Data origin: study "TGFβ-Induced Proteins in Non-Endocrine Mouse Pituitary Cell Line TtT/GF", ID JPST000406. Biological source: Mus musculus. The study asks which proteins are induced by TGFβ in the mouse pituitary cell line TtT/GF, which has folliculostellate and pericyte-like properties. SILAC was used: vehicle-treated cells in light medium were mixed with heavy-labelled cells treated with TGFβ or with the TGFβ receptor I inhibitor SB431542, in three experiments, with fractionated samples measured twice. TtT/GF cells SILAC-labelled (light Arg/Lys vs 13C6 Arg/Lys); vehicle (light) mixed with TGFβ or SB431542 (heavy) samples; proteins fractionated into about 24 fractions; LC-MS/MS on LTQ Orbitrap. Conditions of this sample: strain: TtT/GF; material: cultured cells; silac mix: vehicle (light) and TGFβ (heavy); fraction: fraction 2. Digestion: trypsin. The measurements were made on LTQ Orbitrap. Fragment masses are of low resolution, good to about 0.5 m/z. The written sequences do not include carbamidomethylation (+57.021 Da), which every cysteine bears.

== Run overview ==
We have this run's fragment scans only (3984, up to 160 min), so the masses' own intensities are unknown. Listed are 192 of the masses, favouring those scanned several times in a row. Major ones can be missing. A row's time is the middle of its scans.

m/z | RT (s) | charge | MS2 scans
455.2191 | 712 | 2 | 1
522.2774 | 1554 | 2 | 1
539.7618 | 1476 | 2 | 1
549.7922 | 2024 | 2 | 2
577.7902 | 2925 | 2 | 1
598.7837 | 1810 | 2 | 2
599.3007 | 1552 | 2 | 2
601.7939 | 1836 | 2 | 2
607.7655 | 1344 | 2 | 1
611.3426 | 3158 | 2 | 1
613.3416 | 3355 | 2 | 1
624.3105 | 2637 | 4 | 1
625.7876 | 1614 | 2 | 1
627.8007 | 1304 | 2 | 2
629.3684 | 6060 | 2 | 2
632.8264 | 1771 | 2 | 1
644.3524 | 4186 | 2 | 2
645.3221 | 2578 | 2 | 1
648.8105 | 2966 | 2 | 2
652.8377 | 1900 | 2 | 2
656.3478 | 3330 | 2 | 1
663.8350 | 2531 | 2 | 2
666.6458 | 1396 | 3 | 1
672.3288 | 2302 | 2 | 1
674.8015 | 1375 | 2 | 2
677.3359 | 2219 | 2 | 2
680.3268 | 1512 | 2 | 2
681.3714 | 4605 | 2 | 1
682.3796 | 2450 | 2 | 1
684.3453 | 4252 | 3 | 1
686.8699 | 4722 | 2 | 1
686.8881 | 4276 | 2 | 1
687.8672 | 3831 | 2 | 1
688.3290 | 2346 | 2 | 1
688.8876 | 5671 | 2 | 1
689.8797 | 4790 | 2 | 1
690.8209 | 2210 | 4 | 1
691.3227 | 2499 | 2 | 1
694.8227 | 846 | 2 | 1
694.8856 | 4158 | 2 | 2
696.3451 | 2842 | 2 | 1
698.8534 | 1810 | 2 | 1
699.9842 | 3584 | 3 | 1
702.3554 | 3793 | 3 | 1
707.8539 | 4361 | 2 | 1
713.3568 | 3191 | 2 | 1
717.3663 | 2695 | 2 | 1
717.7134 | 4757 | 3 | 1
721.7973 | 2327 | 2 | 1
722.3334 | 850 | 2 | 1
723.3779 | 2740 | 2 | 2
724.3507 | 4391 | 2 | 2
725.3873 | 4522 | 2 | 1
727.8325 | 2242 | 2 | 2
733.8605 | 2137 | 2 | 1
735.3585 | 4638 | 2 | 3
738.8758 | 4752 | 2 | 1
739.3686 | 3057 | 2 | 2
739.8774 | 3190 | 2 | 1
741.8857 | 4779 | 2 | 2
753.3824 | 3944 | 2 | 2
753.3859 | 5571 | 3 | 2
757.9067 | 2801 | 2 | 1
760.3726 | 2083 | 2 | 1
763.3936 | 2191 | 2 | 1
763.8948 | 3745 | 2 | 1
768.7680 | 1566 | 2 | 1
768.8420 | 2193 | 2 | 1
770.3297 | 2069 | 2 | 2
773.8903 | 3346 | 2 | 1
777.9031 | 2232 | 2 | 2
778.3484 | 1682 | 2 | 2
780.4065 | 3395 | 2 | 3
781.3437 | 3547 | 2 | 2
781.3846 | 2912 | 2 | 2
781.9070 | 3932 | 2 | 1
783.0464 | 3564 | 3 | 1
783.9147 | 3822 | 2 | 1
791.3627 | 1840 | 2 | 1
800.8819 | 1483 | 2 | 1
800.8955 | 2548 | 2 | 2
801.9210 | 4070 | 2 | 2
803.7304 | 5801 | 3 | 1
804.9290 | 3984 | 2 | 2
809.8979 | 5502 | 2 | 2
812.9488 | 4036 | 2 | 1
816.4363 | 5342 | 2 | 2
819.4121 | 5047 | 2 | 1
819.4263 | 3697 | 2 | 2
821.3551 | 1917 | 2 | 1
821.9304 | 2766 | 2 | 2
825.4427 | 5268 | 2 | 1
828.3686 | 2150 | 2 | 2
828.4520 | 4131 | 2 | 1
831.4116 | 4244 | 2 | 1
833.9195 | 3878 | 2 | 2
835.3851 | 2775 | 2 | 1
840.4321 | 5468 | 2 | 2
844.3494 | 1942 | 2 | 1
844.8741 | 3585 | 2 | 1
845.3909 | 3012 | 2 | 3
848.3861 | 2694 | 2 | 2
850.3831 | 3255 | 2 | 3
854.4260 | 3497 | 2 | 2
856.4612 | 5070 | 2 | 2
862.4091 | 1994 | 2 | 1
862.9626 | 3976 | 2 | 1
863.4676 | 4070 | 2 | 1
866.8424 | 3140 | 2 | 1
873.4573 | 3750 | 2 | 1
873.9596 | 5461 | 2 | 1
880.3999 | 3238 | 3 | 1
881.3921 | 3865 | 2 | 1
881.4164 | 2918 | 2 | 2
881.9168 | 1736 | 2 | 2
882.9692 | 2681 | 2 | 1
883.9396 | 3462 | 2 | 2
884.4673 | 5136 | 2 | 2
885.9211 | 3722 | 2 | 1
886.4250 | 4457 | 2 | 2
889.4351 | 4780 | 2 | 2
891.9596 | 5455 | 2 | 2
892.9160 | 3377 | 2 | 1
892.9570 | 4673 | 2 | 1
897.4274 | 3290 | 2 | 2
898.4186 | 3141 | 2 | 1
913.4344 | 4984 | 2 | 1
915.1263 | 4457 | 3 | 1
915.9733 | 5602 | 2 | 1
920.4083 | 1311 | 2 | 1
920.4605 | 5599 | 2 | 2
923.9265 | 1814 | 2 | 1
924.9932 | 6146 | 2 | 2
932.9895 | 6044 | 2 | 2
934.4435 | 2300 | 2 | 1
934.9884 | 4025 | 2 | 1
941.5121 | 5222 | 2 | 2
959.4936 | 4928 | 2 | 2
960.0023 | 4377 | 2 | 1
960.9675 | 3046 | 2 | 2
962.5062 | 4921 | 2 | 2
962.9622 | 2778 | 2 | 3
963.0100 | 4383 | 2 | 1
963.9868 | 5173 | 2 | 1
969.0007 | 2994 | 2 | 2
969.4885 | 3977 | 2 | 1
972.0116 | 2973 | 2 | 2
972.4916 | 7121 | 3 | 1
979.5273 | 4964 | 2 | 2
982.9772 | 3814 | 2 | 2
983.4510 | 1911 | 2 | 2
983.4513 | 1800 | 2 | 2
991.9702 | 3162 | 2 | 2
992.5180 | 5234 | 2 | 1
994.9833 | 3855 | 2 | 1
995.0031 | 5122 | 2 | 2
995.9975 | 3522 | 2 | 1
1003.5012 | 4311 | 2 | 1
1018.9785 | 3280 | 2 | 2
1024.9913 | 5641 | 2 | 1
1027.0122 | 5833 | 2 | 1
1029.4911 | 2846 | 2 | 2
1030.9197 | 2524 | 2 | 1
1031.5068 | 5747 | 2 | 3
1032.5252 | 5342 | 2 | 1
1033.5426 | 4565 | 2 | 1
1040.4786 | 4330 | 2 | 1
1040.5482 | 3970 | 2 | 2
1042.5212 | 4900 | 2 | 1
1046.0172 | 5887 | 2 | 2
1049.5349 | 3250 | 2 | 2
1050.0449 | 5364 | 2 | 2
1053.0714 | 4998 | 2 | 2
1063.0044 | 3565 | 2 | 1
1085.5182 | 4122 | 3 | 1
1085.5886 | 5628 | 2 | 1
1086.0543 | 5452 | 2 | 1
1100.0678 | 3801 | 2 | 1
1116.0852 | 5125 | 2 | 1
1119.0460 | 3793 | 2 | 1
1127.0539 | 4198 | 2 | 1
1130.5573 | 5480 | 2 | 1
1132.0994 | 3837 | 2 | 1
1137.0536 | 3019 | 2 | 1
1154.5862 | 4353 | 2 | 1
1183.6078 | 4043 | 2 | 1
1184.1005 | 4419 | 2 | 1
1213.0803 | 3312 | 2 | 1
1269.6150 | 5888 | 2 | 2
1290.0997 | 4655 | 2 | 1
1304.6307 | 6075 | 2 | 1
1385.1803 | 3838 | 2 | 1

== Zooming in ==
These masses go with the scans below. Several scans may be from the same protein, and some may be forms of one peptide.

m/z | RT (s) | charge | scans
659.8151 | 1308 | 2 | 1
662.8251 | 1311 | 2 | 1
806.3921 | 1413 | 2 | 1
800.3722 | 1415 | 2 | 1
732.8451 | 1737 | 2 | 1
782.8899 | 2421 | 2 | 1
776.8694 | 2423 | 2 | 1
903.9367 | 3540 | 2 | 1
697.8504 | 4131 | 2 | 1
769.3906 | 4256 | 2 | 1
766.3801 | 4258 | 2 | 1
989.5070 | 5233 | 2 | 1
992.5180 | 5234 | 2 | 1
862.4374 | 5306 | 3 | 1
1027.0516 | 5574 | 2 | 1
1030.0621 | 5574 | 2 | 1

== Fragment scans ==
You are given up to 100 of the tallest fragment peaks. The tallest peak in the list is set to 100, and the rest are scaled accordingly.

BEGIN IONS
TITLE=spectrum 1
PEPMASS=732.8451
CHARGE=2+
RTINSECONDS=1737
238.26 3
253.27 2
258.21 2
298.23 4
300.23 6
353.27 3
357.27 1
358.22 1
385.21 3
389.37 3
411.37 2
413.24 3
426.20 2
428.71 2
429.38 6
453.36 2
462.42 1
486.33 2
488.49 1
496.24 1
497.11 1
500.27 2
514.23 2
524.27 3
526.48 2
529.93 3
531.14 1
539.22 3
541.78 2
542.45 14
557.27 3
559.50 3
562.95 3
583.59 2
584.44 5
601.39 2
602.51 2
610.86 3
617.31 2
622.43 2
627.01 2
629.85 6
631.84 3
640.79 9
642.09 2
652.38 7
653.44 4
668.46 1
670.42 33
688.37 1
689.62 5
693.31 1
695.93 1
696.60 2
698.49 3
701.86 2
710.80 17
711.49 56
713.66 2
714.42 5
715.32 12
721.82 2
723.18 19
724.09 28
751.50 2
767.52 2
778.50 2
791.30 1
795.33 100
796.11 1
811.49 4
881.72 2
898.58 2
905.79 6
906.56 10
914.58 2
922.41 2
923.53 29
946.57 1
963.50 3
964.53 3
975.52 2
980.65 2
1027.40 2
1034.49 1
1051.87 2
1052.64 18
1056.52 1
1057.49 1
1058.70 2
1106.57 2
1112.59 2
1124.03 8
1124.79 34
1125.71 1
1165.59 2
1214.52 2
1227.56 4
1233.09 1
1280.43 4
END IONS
Peaks accounted for:
m/z 238.26: y2 +GR(+6)
m/z 353.27: y3 +D
m/z 584.44: y5 +CA
m/z 698.49: y6 +N
m/z 795.33: y7 +P
m/z 923.53: y8 +Q
m/z 1052.64: y9 +E
m/z 640.79: y11^2 +DL
m/z 300.23: b3 +AID
m/z 413.24: b4 +L
m/z 542.45: b5 +E
m/z 670.42: b6 +Q
m/z 1227.56: b11
m/z 906.56: y8-17
m/z 524.27: b5-18
m/z 652.38: b6-18
m/z 385.21: a4
m/z 514.23: a5
m/z 724.09: precursor-18^2
ID: AIDLEQPNCADGR(+6) (confidence 99%)

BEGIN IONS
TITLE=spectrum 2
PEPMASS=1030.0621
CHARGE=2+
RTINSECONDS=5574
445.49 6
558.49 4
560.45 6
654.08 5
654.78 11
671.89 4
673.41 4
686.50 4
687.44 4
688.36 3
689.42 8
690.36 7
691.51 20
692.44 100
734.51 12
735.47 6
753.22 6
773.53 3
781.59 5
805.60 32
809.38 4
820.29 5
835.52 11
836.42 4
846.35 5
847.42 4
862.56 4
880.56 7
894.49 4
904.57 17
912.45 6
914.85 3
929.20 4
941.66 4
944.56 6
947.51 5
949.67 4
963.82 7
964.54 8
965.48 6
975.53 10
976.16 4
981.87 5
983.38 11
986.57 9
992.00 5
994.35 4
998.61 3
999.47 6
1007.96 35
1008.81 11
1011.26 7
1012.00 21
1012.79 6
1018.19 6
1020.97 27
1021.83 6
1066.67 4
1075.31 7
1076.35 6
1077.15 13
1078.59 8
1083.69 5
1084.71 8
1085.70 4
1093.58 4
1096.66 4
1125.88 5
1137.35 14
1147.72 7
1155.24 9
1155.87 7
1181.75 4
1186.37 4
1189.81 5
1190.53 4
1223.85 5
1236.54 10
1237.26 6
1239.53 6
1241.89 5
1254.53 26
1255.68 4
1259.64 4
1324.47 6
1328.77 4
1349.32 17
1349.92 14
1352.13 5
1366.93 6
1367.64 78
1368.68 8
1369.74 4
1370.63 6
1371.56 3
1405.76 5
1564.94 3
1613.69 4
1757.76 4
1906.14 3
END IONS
Peaks accounted for:
m/z 692.44: y5
m/z 805.60: y6 +I
m/z 904.57: y7 +V
m/z 975.53: y8 +A
m/z 1147.72: y10 +AT
m/z 912.45: b9
m/z 983.38: b10 +A
m/z 1155.24: b12 +TA
m/z 1254.53: b13 +V
m/z 1367.64: b14 +I
m/z 894.49: b9-18
m/z 1137.35: b12-18
m/z 1236.54: b13-18
m/z 1020.97: precursor-18^2
m/z 1255.68: b13 13C
m/z 1368.68: b14 13C
ID: EIADLGEALATAVIPQWQK(+6) (confidence 90%)

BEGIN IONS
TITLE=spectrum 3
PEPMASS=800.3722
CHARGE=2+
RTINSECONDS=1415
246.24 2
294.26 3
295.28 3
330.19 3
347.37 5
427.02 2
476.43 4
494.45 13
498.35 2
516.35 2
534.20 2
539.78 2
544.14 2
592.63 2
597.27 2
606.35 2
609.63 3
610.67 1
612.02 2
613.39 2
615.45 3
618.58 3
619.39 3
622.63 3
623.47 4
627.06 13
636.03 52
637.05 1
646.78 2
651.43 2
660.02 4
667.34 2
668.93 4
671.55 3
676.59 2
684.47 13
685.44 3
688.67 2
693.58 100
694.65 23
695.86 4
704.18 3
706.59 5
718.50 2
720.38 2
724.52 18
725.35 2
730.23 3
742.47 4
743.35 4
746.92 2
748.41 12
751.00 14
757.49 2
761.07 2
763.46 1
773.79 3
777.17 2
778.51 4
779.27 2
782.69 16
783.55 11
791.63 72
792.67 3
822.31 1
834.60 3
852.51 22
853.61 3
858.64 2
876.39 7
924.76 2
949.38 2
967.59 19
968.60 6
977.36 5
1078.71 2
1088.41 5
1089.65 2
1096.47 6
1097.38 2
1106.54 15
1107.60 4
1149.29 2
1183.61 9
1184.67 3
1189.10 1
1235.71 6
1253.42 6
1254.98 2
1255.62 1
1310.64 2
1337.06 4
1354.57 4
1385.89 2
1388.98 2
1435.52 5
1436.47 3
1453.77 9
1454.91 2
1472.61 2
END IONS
Peaks accounted for:
m/z 246.24: y2 +VK
m/z 347.37: y3 +T
m/z 494.45: y4 +F
m/z 623.47: y5 +E
m/z 724.52: y6 +T
m/z 852.51: y7 +K
m/z 967.59: y8 +D
m/z 1096.47: y9 +E
m/z 1183.61: y10 +S
m/z 636.03: y11^2 +S
m/z 693.58: y12^2 +D
m/z 751.00: y13^2 +D
m/z 748.41: b7
m/z 876.39: b8 +K
m/z 977.36: b9 +T
m/z 1106.54: b10 +E
m/z 1354.57: b12 +FT
m/z 1453.77: b13 +V
m/z 834.60: y7-18
m/z 627.06: y11-18^2
m/z 684.47: y12-18^2
m/z 730.23: b7-18
m/z 1088.41: b10-18
m/z 1235.71: b11-18
m/z 791.63: precursor-18^2
m/z 725.35: y6 13C
m/z 853.61: y7 13C
m/z 968.60: y8 13C
m/z 1097.38: y9 13C
m/z 1107.60: b10 13C
m/z 1184.67: y10 13C
m/z 1454.91: b13 13C
ID: VDDSSEDKTEFTVK (confidence 99%)

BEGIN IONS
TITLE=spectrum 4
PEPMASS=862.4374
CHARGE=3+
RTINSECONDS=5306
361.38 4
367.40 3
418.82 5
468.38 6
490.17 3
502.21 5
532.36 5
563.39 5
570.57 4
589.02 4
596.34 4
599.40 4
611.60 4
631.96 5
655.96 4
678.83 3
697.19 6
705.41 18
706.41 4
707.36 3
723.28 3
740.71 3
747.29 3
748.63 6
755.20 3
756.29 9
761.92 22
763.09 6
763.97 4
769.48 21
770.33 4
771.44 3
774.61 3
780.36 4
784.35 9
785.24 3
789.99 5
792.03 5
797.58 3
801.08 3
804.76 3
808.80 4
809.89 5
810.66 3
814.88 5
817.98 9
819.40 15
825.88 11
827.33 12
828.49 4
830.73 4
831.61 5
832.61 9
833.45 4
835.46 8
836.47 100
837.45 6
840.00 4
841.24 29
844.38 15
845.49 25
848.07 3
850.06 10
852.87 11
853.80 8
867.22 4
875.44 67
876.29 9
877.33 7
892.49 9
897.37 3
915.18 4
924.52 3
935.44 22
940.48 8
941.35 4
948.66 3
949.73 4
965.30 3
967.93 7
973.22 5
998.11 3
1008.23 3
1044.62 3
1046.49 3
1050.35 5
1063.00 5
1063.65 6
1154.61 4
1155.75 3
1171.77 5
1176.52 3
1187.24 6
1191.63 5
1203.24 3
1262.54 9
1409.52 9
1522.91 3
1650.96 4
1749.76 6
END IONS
Peaks accounted for:
m/z 836.47: y7
m/z 935.44: y8 +V
m/z 1176.52: y10 +IQ
m/z 1187.24: y21^2
m/z 1044.62: b10
m/z 1191.63: b11 +F
m/z 1262.54: b12 +A
m/z 1409.52: b13 +F
m/z 705.41: b13^2
m/z 1522.91: b14 +I
m/z 761.92: b14^2
m/z 1650.96: b15 +Q
m/z 825.88: b15^2
m/z 1749.76: b16 +V
m/z 875.44: b16^2
m/z 819.40: y7-17
m/z 837.45: y7 13C
ID: VLPAQATEYAFAFIQVPQDEDAR(+6) (confidence 99%)

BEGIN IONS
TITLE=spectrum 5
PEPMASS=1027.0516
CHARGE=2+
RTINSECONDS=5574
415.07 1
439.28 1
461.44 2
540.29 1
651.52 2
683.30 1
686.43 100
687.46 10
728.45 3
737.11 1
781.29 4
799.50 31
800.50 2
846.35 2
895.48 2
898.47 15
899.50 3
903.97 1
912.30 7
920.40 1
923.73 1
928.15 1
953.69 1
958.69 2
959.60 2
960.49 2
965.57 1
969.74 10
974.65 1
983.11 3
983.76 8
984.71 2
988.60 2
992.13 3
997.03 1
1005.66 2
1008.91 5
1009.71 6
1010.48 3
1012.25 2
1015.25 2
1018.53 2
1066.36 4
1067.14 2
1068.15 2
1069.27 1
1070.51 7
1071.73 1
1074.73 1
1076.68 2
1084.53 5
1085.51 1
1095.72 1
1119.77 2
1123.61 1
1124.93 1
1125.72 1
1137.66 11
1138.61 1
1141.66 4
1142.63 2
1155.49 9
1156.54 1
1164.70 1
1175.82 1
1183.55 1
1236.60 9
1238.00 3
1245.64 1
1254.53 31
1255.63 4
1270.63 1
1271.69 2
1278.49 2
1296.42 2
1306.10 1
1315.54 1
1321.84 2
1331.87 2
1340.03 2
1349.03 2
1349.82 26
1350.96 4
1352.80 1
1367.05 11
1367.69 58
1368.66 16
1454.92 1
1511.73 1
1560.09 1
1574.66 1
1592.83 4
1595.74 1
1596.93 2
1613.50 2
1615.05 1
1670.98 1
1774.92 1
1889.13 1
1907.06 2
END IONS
Against scan 2, the neutral mass is about 6.02 Da lighter. Shared peaks include scan 2's b9, b12 and b14. Moved by the same mass: scan 2's y5 to 686.43, y7 to 898.47, y8 to 969.74, y10 to 1141.66.
Peaks accounted for:
m/z 461.44: y3 +WQK
m/z 686.43: y5 +PQ
m/z 898.47: y7 +VI
m/z 969.74: y8 +A
m/z 1070.51: y9 +T
m/z 1141.66: y10 +A
m/z 728.45: b7
m/z 912.30: b9 +AL
m/z 1084.53: b11 +AT
m/z 1155.49: b12 +A
m/z 1367.69: b14 +VI
m/z 1592.83: b16 +PQ
m/z 1066.36: b11-18
m/z 1137.66: b12-18
m/z 1349.82: b14-18
m/z 799.50: y6 or b8
m/z 1236.60: b13-18 or y11-18
m/z 1254.53: y11 or b13
m/z 687.46: y5 13C
m/z 899.50: y7 13C
m/z 1085.51: b11 13C
m/z 1138.61: b12-18 13C
m/z 1142.63: y10 13C
m/z 1156.54: b12 13C
m/z 1350.96: b14-18 13C
m/z 1368.66: b14 13C
ID: EIADLGEALATAVIPQWQK (confidence 99%)

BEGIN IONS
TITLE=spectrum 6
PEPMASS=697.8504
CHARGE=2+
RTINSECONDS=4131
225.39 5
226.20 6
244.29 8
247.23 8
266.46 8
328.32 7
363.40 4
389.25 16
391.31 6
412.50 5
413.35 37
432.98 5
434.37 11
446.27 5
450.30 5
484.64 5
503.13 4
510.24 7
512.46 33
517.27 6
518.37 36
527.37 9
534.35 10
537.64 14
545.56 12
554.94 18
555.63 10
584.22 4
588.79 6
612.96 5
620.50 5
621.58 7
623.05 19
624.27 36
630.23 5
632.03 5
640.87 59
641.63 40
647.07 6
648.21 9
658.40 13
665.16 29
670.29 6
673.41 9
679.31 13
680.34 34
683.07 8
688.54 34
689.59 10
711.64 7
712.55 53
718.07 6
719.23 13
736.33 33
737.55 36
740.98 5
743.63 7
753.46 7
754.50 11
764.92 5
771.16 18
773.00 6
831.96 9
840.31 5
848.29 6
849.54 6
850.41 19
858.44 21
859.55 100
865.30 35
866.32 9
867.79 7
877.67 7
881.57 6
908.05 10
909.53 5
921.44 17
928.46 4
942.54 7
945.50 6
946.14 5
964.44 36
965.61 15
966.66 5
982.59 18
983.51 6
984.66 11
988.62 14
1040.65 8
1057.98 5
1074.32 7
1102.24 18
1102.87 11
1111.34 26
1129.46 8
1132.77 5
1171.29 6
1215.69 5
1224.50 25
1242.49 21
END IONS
Peaks accounted for:
m/z 266.46: y2 +LK(+6)
m/z 413.35: y3 +F
m/z 512.46: y4 +V
m/z 712.55: y6 +AE
m/z 859.55: y7 +F
m/z 988.62: y8 +E
m/z 1102.87: y9 +N
m/z 754.50: b6
m/z 982.59: b8 +EV
m/z 1129.46: b9 +F
m/z 1242.49: b10 +L
m/z 389.25: b3-18
m/z 518.37: b4-18
m/z 736.33: b6-18
m/z 964.44: b8-18
m/z 1224.50: b10-18
m/z 688.54: precursor-18^2
m/z 965.61: b8-18 13C
m/z 983.51: b8 13C
ID: EYNEFAEVFLK(+6) (confidence 99%)

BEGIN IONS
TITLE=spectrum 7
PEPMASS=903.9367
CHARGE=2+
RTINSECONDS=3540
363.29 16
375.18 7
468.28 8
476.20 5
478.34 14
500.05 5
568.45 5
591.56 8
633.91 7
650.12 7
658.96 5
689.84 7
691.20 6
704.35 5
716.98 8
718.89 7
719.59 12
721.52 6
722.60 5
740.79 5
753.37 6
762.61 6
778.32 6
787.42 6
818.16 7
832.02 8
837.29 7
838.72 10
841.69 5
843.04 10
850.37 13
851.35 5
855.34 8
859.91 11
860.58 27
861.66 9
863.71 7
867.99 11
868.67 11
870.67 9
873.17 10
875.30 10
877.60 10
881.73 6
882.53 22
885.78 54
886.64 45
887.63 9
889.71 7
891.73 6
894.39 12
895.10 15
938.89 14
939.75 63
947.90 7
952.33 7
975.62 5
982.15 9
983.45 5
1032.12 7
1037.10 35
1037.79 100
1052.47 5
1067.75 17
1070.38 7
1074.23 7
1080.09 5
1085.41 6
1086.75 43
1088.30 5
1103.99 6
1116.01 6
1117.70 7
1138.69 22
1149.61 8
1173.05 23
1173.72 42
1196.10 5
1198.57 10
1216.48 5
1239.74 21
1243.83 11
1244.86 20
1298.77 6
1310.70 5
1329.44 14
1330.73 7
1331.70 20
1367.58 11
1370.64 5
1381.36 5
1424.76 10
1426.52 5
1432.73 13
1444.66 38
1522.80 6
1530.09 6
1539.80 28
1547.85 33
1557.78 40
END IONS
Peaks accounted for:
m/z 363.29: y3 +LPK(+6)
m/z 478.34: y4 +D
m/z 591.56: y5 +L
m/z 719.59: y6 +Q
m/z 882.53: y7 +Y
m/z 939.75: y8 +G
m/z 1086.75: y9 +F
m/z 1173.72: y10 +S
m/z 1244.86: y11 +A
m/z 1331.70: y12 +S
m/z 1432.73: y13 +T
m/z 716.98: y13^2
m/z 1547.85: y14 +D
m/z 838.72: y15^2 +Q
m/z 375.18: b3 +MQD
m/z 476.20: b4 +T
m/z 1216.48: b11
m/z 1444.66: b13 +LD
m/z 1557.78: b14 +L
m/z 704.35: b7-17
m/z 850.37: b8-18
m/z 1198.57: b11-18
m/z 1539.80: b14-18
m/z 895.10: precursor-18^2
ID: MQDTSASFGYQLDLPK(+6) (confidence 99%)

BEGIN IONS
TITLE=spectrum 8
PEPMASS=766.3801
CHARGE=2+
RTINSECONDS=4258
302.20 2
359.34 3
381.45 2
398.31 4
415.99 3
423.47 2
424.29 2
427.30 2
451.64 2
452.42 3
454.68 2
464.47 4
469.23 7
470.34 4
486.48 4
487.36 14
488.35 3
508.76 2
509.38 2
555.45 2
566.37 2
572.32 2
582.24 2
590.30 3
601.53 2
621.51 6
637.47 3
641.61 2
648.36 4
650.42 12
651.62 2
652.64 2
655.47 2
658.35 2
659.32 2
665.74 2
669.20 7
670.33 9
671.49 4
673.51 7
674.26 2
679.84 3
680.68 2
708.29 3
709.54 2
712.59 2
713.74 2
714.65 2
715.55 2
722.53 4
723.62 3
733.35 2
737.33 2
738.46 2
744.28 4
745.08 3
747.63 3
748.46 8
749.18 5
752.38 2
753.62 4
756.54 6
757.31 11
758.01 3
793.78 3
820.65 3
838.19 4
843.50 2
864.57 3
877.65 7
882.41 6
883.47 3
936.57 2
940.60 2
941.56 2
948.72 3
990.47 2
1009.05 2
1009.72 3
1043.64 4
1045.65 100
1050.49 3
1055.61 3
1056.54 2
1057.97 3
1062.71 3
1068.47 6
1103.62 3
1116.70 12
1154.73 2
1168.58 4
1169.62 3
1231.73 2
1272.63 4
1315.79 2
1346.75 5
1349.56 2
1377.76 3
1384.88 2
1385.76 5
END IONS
Peaks accounted for:
m/z 464.47: y4
m/z 650.42: y5 +W
m/z 877.65: y8 +GGI
m/z 1045.65: y10 +PA
m/z 1116.70: y11 +A
m/z 1231.73: y12 +D
m/z 1346.75: y13 +D
m/z 487.36: b5
m/z 655.47: b7 +PA
m/z 882.41: b10 +GGI
m/z 1068.47: b11 +W
m/z 1272.63: b13 +GF
m/z 1385.76: b14 +I
m/z 469.23: b5-18
m/z 566.37: b6-18
m/z 752.38: b9-17
m/z 1050.49: b11-18
m/z 757.31: precursor-18^2
m/z 488.35: b5 13C
m/z 651.62: y5 13C
m/z 883.47: b10 13C
ID: GQDDAPAGGIWGFIK (confidence 99%)

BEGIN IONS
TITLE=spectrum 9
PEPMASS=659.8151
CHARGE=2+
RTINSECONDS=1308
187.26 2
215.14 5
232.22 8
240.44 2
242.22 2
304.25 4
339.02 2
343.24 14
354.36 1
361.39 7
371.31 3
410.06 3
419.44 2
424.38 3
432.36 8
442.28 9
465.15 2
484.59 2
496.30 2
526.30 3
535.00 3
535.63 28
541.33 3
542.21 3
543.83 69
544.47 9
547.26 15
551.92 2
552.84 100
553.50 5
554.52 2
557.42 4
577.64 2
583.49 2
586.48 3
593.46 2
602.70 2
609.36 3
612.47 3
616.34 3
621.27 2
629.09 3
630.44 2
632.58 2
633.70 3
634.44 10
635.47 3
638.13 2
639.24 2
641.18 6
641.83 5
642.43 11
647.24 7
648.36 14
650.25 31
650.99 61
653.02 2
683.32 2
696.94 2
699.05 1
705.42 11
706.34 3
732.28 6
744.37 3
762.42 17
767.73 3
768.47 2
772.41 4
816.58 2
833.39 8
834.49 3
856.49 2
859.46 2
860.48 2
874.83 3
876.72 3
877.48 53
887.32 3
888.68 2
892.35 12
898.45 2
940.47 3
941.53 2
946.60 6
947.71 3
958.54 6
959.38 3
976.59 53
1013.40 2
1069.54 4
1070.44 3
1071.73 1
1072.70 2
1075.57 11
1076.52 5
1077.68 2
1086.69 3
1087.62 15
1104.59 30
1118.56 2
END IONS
Peaks accounted for:
m/z 232.22: y2 +GR
m/z 361.39: y3 +E
m/z 432.36: y4 +A
m/z 547.26: y5 +D
m/z 648.36: y6 +T
m/z 762.42: y7 +N
m/z 877.48: y8 +D
m/z 976.59: y9 +V
m/z 1104.59: y10 +Q
m/z 552.84: y10^2
m/z 609.36: y11^2 +I
m/z 343.24: b3 +TIQ
m/z 442.28: b4 +V
m/z 557.42: b5 +D
m/z 772.41: b7 +NT
m/z 1087.62: b10 +DAE
m/z 744.37: y7-18
m/z 860.48: y8-17
m/z 543.83: y10-18^2
m/z 424.38: b4-18
m/z 940.47: b9-18
m/z 1069.54: b10-18
m/z 650.99: precursor-18^2
m/z 1070.44: b10-18 13C
ID: TIQVDNTDAEGR (confidence 99%)

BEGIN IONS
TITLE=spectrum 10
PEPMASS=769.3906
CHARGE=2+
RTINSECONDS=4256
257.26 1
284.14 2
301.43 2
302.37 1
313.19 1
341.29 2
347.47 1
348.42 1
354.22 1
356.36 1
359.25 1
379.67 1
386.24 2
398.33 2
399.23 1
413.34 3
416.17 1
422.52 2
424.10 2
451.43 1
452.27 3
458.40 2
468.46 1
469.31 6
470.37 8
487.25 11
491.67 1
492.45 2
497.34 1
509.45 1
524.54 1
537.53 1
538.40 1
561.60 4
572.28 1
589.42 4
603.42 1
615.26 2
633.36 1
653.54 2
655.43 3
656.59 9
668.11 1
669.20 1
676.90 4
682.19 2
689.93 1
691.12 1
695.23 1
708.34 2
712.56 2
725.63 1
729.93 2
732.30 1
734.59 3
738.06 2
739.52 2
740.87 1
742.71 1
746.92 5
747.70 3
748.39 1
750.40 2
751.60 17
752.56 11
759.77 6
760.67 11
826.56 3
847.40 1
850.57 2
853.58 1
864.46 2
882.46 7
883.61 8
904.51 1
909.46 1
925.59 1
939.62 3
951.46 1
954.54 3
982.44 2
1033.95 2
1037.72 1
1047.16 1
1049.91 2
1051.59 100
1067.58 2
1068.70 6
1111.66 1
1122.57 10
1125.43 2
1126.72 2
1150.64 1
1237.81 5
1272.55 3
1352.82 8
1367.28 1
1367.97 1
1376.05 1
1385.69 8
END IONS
Against scan 8, this peptide measures about 6.02 Da heavier. Recurring here: scan 8's b5, b7, b10, b11, b13 and b14. Moved by the same mass: that scan's y4 to 470.37, y5 to 656.59, y8 to 883.61, y10 to 1051.59, y11 to 1122.57.
Peaks accounted for:
m/z 413.34: y3 +FIK(+6)
m/z 470.37: y4 +G
m/z 656.59: y5 +W
m/z 826.56: y7 +GI
m/z 883.61: y8 +G
m/z 954.54: y9 +A
m/z 1051.59: y10 +P
m/z 1122.57: y11 +A
m/z 1237.81: y12 +D
m/z 1352.82: y13 +D
m/z 676.90: y13^2
m/z 487.25: b5
m/z 655.43: b7 +PA
m/z 712.56: b8 +G
m/z 882.46: b10 +GI
m/z 1068.70: b11 +W
m/z 1125.43: b12 +G
m/z 1272.55: b13 +F
m/z 1385.69: b14 +I
m/z 452.27: y4-18
m/z 751.60: y6-18
m/z 469.31: b5-18
m/z 760.67: precursor-18^2
m/z 752.56: y6-18 13C
ID: GQDDAPAGGIWGFIK(+6) (confidence 99%)

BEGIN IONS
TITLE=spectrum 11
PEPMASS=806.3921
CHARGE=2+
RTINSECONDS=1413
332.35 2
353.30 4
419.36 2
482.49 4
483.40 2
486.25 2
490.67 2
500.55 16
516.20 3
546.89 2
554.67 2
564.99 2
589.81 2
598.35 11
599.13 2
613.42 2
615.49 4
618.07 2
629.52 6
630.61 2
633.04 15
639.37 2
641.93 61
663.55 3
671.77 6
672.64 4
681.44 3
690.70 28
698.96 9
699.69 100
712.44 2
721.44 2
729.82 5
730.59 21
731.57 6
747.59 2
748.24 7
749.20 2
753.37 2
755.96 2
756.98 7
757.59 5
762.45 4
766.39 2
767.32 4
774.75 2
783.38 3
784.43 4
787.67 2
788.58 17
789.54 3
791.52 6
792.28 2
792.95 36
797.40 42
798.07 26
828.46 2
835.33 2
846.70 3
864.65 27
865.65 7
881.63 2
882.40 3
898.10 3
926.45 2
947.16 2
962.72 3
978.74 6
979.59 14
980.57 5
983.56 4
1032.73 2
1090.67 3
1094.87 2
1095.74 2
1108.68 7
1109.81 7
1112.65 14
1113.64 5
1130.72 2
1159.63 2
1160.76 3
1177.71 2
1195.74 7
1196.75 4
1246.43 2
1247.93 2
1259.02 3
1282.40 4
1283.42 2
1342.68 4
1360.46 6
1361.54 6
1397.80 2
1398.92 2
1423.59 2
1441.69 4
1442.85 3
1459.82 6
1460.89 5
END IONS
Against scan 3, this peptide measures about 12.04 Da heavier. Moved by the same mass, divided by the ion's charge: scan 3's y7 to 864.65, y8 to 979.59, y9 to 1108.68, y10 to 1195.74, y11^2 to 641.93.
Peaks accounted for:
m/z 353.30: y3 +TVK(+6)
m/z 500.55: y4 +F
m/z 629.52: y5 +E
m/z 730.59: y6 +T
m/z 864.65: y7 +K(+6)
m/z 979.59: y8 +D
m/z 1108.68: y9 +E
m/z 1195.74: y10 +S
m/z 598.35: y10^2
m/z 641.93: y11^2 +S
m/z 699.69: y12^2 +D
m/z 882.40: b8
m/z 983.56: b9 +T
m/z 1112.65: b10 +E
m/z 1459.82: b13 +FTV
m/z 482.49: y4-18
m/z 712.44: y6-18
m/z 846.70: y7-18
m/z 962.72: y8-17
m/z 1090.67: y9-18
m/z 690.70: y12-18^2
m/z 486.25: b5-18
m/z 1342.68: b12-18
m/z 1441.69: b13-18
m/z 633.04: y11-18^2 or b6
m/z 797.40: precursor-18^2
m/z 630.61: y5 13C
m/z 731.57: y6 13C
m/z 865.65: y7 13C
m/z 980.57: y8 13C
m/z 1113.64: b10 13C
m/z 1196.75: y10 13C
m/z 1460.89: b13 13C
ID: VDDSSEDK(+6)TEFTVK(+6) (confidence 99%)

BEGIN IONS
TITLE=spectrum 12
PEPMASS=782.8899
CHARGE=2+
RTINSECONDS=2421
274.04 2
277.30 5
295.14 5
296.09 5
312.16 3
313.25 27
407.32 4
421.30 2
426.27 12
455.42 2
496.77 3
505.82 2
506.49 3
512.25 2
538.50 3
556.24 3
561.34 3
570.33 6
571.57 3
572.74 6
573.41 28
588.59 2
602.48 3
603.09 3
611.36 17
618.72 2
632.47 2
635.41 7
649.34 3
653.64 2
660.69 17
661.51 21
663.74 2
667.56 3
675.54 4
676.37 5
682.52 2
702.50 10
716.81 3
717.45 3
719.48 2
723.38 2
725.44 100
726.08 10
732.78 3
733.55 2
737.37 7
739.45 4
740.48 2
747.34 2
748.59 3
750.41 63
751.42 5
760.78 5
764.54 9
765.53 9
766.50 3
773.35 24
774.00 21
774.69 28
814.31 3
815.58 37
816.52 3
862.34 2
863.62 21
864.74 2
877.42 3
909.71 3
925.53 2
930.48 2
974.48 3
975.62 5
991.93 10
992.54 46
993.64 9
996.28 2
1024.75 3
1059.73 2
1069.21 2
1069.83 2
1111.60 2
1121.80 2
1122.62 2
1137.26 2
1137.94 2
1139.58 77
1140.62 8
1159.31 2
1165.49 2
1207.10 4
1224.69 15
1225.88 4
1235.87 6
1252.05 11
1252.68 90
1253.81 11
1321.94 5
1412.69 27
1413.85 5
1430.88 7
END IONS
Peaks accounted for:
m/z 313.25: y2 +CK(+6)
m/z 426.27: y3 +I
m/z 573.41: y4 +F
m/z 702.50: y5 +E
m/z 815.58: y6 +I
m/z 930.48: y7 +D
m/z 611.36: y9^2 +R(+6)E
m/z 725.44: y11^2 +VE
m/z 635.41: b5
m/z 750.41: b6 +D
m/z 863.62: b7 +I
m/z 992.54: b8 +E
m/z 1139.58: b9 +F
m/z 1252.68: b10 +I
m/z 1412.69: b11 +C
m/z 295.14: y2-18
m/z 974.48: b8-18
m/z 1111.60: a9
m/z 1224.69: a10
m/z 774.00: precursor-18^2
m/z 751.42: b6 13C
m/z 816.52: y6 13C
m/z 864.74: b7 13C
m/z 993.64: b8 13C
m/z 1140.62: b9 13C
m/z 1253.81: b10 13C
m/z 1413.85: b11 13C
ID: DVER(+6)EDIEFICK(+6) (confidence 99%)

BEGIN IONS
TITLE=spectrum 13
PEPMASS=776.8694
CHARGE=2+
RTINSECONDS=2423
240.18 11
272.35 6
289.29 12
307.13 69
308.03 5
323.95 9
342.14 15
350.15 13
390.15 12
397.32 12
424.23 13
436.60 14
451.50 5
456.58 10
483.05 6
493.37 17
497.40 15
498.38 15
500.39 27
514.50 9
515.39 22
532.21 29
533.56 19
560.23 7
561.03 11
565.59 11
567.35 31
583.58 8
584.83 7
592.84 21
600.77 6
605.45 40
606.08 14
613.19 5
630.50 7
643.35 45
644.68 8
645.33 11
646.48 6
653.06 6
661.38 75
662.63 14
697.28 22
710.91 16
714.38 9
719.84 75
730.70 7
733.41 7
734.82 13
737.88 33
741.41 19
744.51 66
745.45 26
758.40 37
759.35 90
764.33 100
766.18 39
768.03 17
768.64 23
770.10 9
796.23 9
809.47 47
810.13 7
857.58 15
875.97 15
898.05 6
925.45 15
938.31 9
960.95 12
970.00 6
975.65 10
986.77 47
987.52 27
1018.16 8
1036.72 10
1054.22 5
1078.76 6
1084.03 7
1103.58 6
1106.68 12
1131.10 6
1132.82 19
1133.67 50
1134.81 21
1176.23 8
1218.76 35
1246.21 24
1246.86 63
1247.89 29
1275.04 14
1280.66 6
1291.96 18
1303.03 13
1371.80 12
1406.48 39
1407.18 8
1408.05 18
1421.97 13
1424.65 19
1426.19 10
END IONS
Peaks accounted for:
m/z 307.13: y2 +CK
m/z 567.35: y4 +FI
m/z 809.47: y6 +IE
m/z 605.45: y9^2 +RED
m/z 719.84: y11^2 +VE
m/z 500.39: b4
m/z 744.51: b6 +ED
m/z 857.58: b7 +I
m/z 986.77: b8 +E
m/z 1133.67: b9 +F
m/z 1246.86: b10 +I
m/z 1406.48: b11 +C
m/z 289.29: y2-18
m/z 768.03: precursor-18^2
m/z 745.45: b6 13C
m/z 1134.81: b9 13C
m/z 1247.89: b10 13C
ID: DVEREDIEFICK (confidence 99%)

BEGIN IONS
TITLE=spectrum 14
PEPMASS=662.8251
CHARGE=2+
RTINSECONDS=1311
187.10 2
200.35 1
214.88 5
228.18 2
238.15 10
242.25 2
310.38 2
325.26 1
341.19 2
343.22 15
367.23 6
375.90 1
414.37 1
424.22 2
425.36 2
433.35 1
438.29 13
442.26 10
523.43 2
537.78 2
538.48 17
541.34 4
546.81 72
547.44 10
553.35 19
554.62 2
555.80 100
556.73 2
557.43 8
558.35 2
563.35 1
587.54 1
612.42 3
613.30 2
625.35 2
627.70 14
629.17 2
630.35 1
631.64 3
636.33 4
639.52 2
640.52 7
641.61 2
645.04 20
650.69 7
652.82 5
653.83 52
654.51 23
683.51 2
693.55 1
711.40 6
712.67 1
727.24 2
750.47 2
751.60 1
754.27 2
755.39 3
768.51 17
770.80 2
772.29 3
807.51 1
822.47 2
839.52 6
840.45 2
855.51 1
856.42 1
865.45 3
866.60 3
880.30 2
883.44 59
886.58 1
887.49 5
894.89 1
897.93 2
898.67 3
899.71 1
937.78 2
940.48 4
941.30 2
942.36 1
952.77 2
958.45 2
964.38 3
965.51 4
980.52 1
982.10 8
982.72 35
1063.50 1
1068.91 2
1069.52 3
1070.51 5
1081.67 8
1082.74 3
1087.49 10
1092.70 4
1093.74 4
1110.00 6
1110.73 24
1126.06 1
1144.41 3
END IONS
Compared with scan 9, the neutral mass is about 6.02 Da heavier. Shared peaks include scan 9's b3, b4, b5, b7 and b10. Moved by the same mass: scan 9's y2 to 238.15, y3 to 367.23, y4 to 438.29, y5 to 553.35, y7 to 768.51.
Peaks accounted for:
m/z 238.15: y2 +GR(+6)
m/z 367.23: y3 +E
m/z 438.29: y4 +A
m/z 553.35: y5 +D
m/z 768.51: y7 +NT
m/z 883.44: y8 +D
m/z 982.72: y9 +V
m/z 1110.73: y10 +Q
m/z 555.80: y10^2
m/z 612.42: y11^2 +I
m/z 343.22: b3 +TIQ
m/z 442.26: b4 +V
m/z 557.43: b5 +D
m/z 772.29: b7 +NT
m/z 887.49: b8 +D
m/z 958.45: b9 +A
m/z 1087.49: b10 +E
m/z 1144.41: b11 +G
m/z 636.33: y6-18
m/z 865.45: y8-18
m/z 964.38: y9-18
m/z 965.51: y9-17
m/z 546.81: y10-18^2
m/z 425.36: b4-17
m/z 755.39: b7-17
m/z 940.48: b9-18
m/z 1069.52: b10-18
m/z 1070.51: b10-17
m/z 653.83: precursor-18^2
m/z 558.35: b5 13C
m/z 941.30: b9-18 13C
ID: TIQVDNTDAEGR(+6) (confidence 99%)

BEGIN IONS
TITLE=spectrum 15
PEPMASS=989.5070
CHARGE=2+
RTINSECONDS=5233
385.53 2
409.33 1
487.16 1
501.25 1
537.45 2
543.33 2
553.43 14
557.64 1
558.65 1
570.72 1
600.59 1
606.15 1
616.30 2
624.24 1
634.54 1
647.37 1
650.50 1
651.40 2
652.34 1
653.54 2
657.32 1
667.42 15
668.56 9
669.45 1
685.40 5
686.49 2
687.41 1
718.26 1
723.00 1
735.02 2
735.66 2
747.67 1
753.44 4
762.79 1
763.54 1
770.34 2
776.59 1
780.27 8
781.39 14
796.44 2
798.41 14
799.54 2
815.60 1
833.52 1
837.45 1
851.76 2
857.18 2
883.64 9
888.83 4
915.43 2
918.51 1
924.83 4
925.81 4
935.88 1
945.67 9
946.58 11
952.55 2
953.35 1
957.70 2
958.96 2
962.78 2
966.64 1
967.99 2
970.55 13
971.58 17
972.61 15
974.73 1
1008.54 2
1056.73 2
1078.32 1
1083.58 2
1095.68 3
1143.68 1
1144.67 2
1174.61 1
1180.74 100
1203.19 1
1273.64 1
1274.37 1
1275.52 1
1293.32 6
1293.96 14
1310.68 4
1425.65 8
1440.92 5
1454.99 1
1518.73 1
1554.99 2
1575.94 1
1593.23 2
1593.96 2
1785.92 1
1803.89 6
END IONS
Peaks accounted for:
m/z 385.53: y3 +PIR
m/z 553.43: y5 +PA
m/z 796.44: y7 +QD
m/z 883.64: y8 +S
m/z 970.55: y9 +S
m/z 1180.74: y11 +PL
m/z 1293.96: y12 +L
m/z 1440.92: y13 +F
m/z 685.40: b5
m/z 798.41: b6 +L
m/z 1008.54: b8 +PL
m/z 1095.68: b9 +S
m/z 1310.68: b11 +SQ
m/z 1425.65: b12 +D
m/z 1593.96: b14 +PA
m/z 1803.89: b16 +PI
m/z 667.42: b5-18
m/z 780.27: b6-18
m/z 781.39: b6-17
m/z 770.34: a6
m/z 686.49: b5 13C
m/z 799.54: b6 13C
ID: EFFNFLPLSSQDPAPIR (confidence 99%)

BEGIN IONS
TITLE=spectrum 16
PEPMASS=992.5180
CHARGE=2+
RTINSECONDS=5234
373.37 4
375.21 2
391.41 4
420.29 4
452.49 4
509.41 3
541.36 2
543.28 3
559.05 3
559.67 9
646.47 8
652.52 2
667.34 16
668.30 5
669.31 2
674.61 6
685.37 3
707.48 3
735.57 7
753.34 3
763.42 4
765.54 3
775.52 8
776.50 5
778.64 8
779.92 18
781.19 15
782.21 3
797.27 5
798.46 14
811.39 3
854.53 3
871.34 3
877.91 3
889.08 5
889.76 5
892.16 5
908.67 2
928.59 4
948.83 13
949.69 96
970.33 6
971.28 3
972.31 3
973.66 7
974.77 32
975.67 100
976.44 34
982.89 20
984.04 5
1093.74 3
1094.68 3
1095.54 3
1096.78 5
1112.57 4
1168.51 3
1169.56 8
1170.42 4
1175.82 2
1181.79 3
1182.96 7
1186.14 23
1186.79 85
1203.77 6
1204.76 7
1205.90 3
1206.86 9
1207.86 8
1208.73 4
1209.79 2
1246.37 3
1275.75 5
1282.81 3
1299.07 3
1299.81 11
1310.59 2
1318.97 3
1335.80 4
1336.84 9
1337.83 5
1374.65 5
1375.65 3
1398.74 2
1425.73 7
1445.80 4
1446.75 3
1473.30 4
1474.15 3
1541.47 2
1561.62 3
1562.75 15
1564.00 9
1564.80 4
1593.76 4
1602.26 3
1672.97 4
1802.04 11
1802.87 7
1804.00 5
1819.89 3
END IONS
Against scan 15, the neutral mass is about 6.02 Da heavier. The peaks in common include scan 15's b5, b6, b9, b11, b12 and b14. Shifted by that mass: that scan's y3 to 391.41, y5 to 559.67, y11 to 1186.79, y12 to 1299.81.
Peaks accounted for:
m/z 391.41: y3 +PIR(+6)
m/z 559.67: y5 +PA
m/z 674.61: y6 +D
m/z 1186.79: y11
m/z 1299.81: y12 +L
m/z 781.19: y14^2 +NF
m/z 685.37: b5
m/z 798.46: b6 +L
m/z 1095.54: b9 +PLS
m/z 1310.59: b11 +SQ
m/z 1425.73: b12 +D
m/z 1593.76: b14 +PA
m/z 373.37: y3-18
m/z 541.36: y5-18
m/z 667.34: b5-18
m/z 1672.97: b15-18
ID: EFFNFLPLSSQDPAPIR(+6) (confidence 99%)

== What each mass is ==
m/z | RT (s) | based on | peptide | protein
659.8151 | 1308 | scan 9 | TIQVDNTDAEGR | Lap3
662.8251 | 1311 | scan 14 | TIQVDNTDAEGR(+6) | Lap3
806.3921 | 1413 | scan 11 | VDDSSEDK(+6)TEFTVK(+6) | Aars1
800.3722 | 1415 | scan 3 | VDDSSEDKTEFTVK | Aars1
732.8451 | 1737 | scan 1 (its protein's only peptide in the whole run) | AIDLEQPNCADGR(+6) | Itga7 (rests on one peptide)
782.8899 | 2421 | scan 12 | DVER(+6)EDIEFICK(+6) | Cct4
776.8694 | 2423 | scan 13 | DVEREDIEFICK | Cct4
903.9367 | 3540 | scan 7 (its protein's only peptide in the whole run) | MQDTSASFGYQLDLPK(+6) | Tomm40 (rests on one peptide)
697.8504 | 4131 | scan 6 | EYNEFAEVFLK(+6) | Ipo7
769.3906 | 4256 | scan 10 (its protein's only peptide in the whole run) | GQDDAPAGGIWGFIK(+6) | Prrc1 (rests on one peptide)
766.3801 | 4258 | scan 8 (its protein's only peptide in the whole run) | GQDDAPAGGIWGFIK | Prrc1 (rests on one peptide)
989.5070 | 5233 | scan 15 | EFFNFLPLSSQDPAPIR | Pccb
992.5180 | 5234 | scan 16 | EFFNFLPLSSQDPAPIR(+6) | Pccb
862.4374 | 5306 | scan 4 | VLPAQATEYAFAFIQVPQDEDAR(+6) | Snd1
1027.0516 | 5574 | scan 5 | EIADLGEALATAVIPQWQK | Aars1
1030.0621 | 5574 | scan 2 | EIADLGEALATAVIPQWQK(+6) | Aars1

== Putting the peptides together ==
- Scans 2, 3, 5 and 11: 2 peptides of Alanine--tRNA ligase, cytoplasmic (Aars1, Q8BGQ7). These scans cover residues 551-564 and 794-812 of its 968 residues.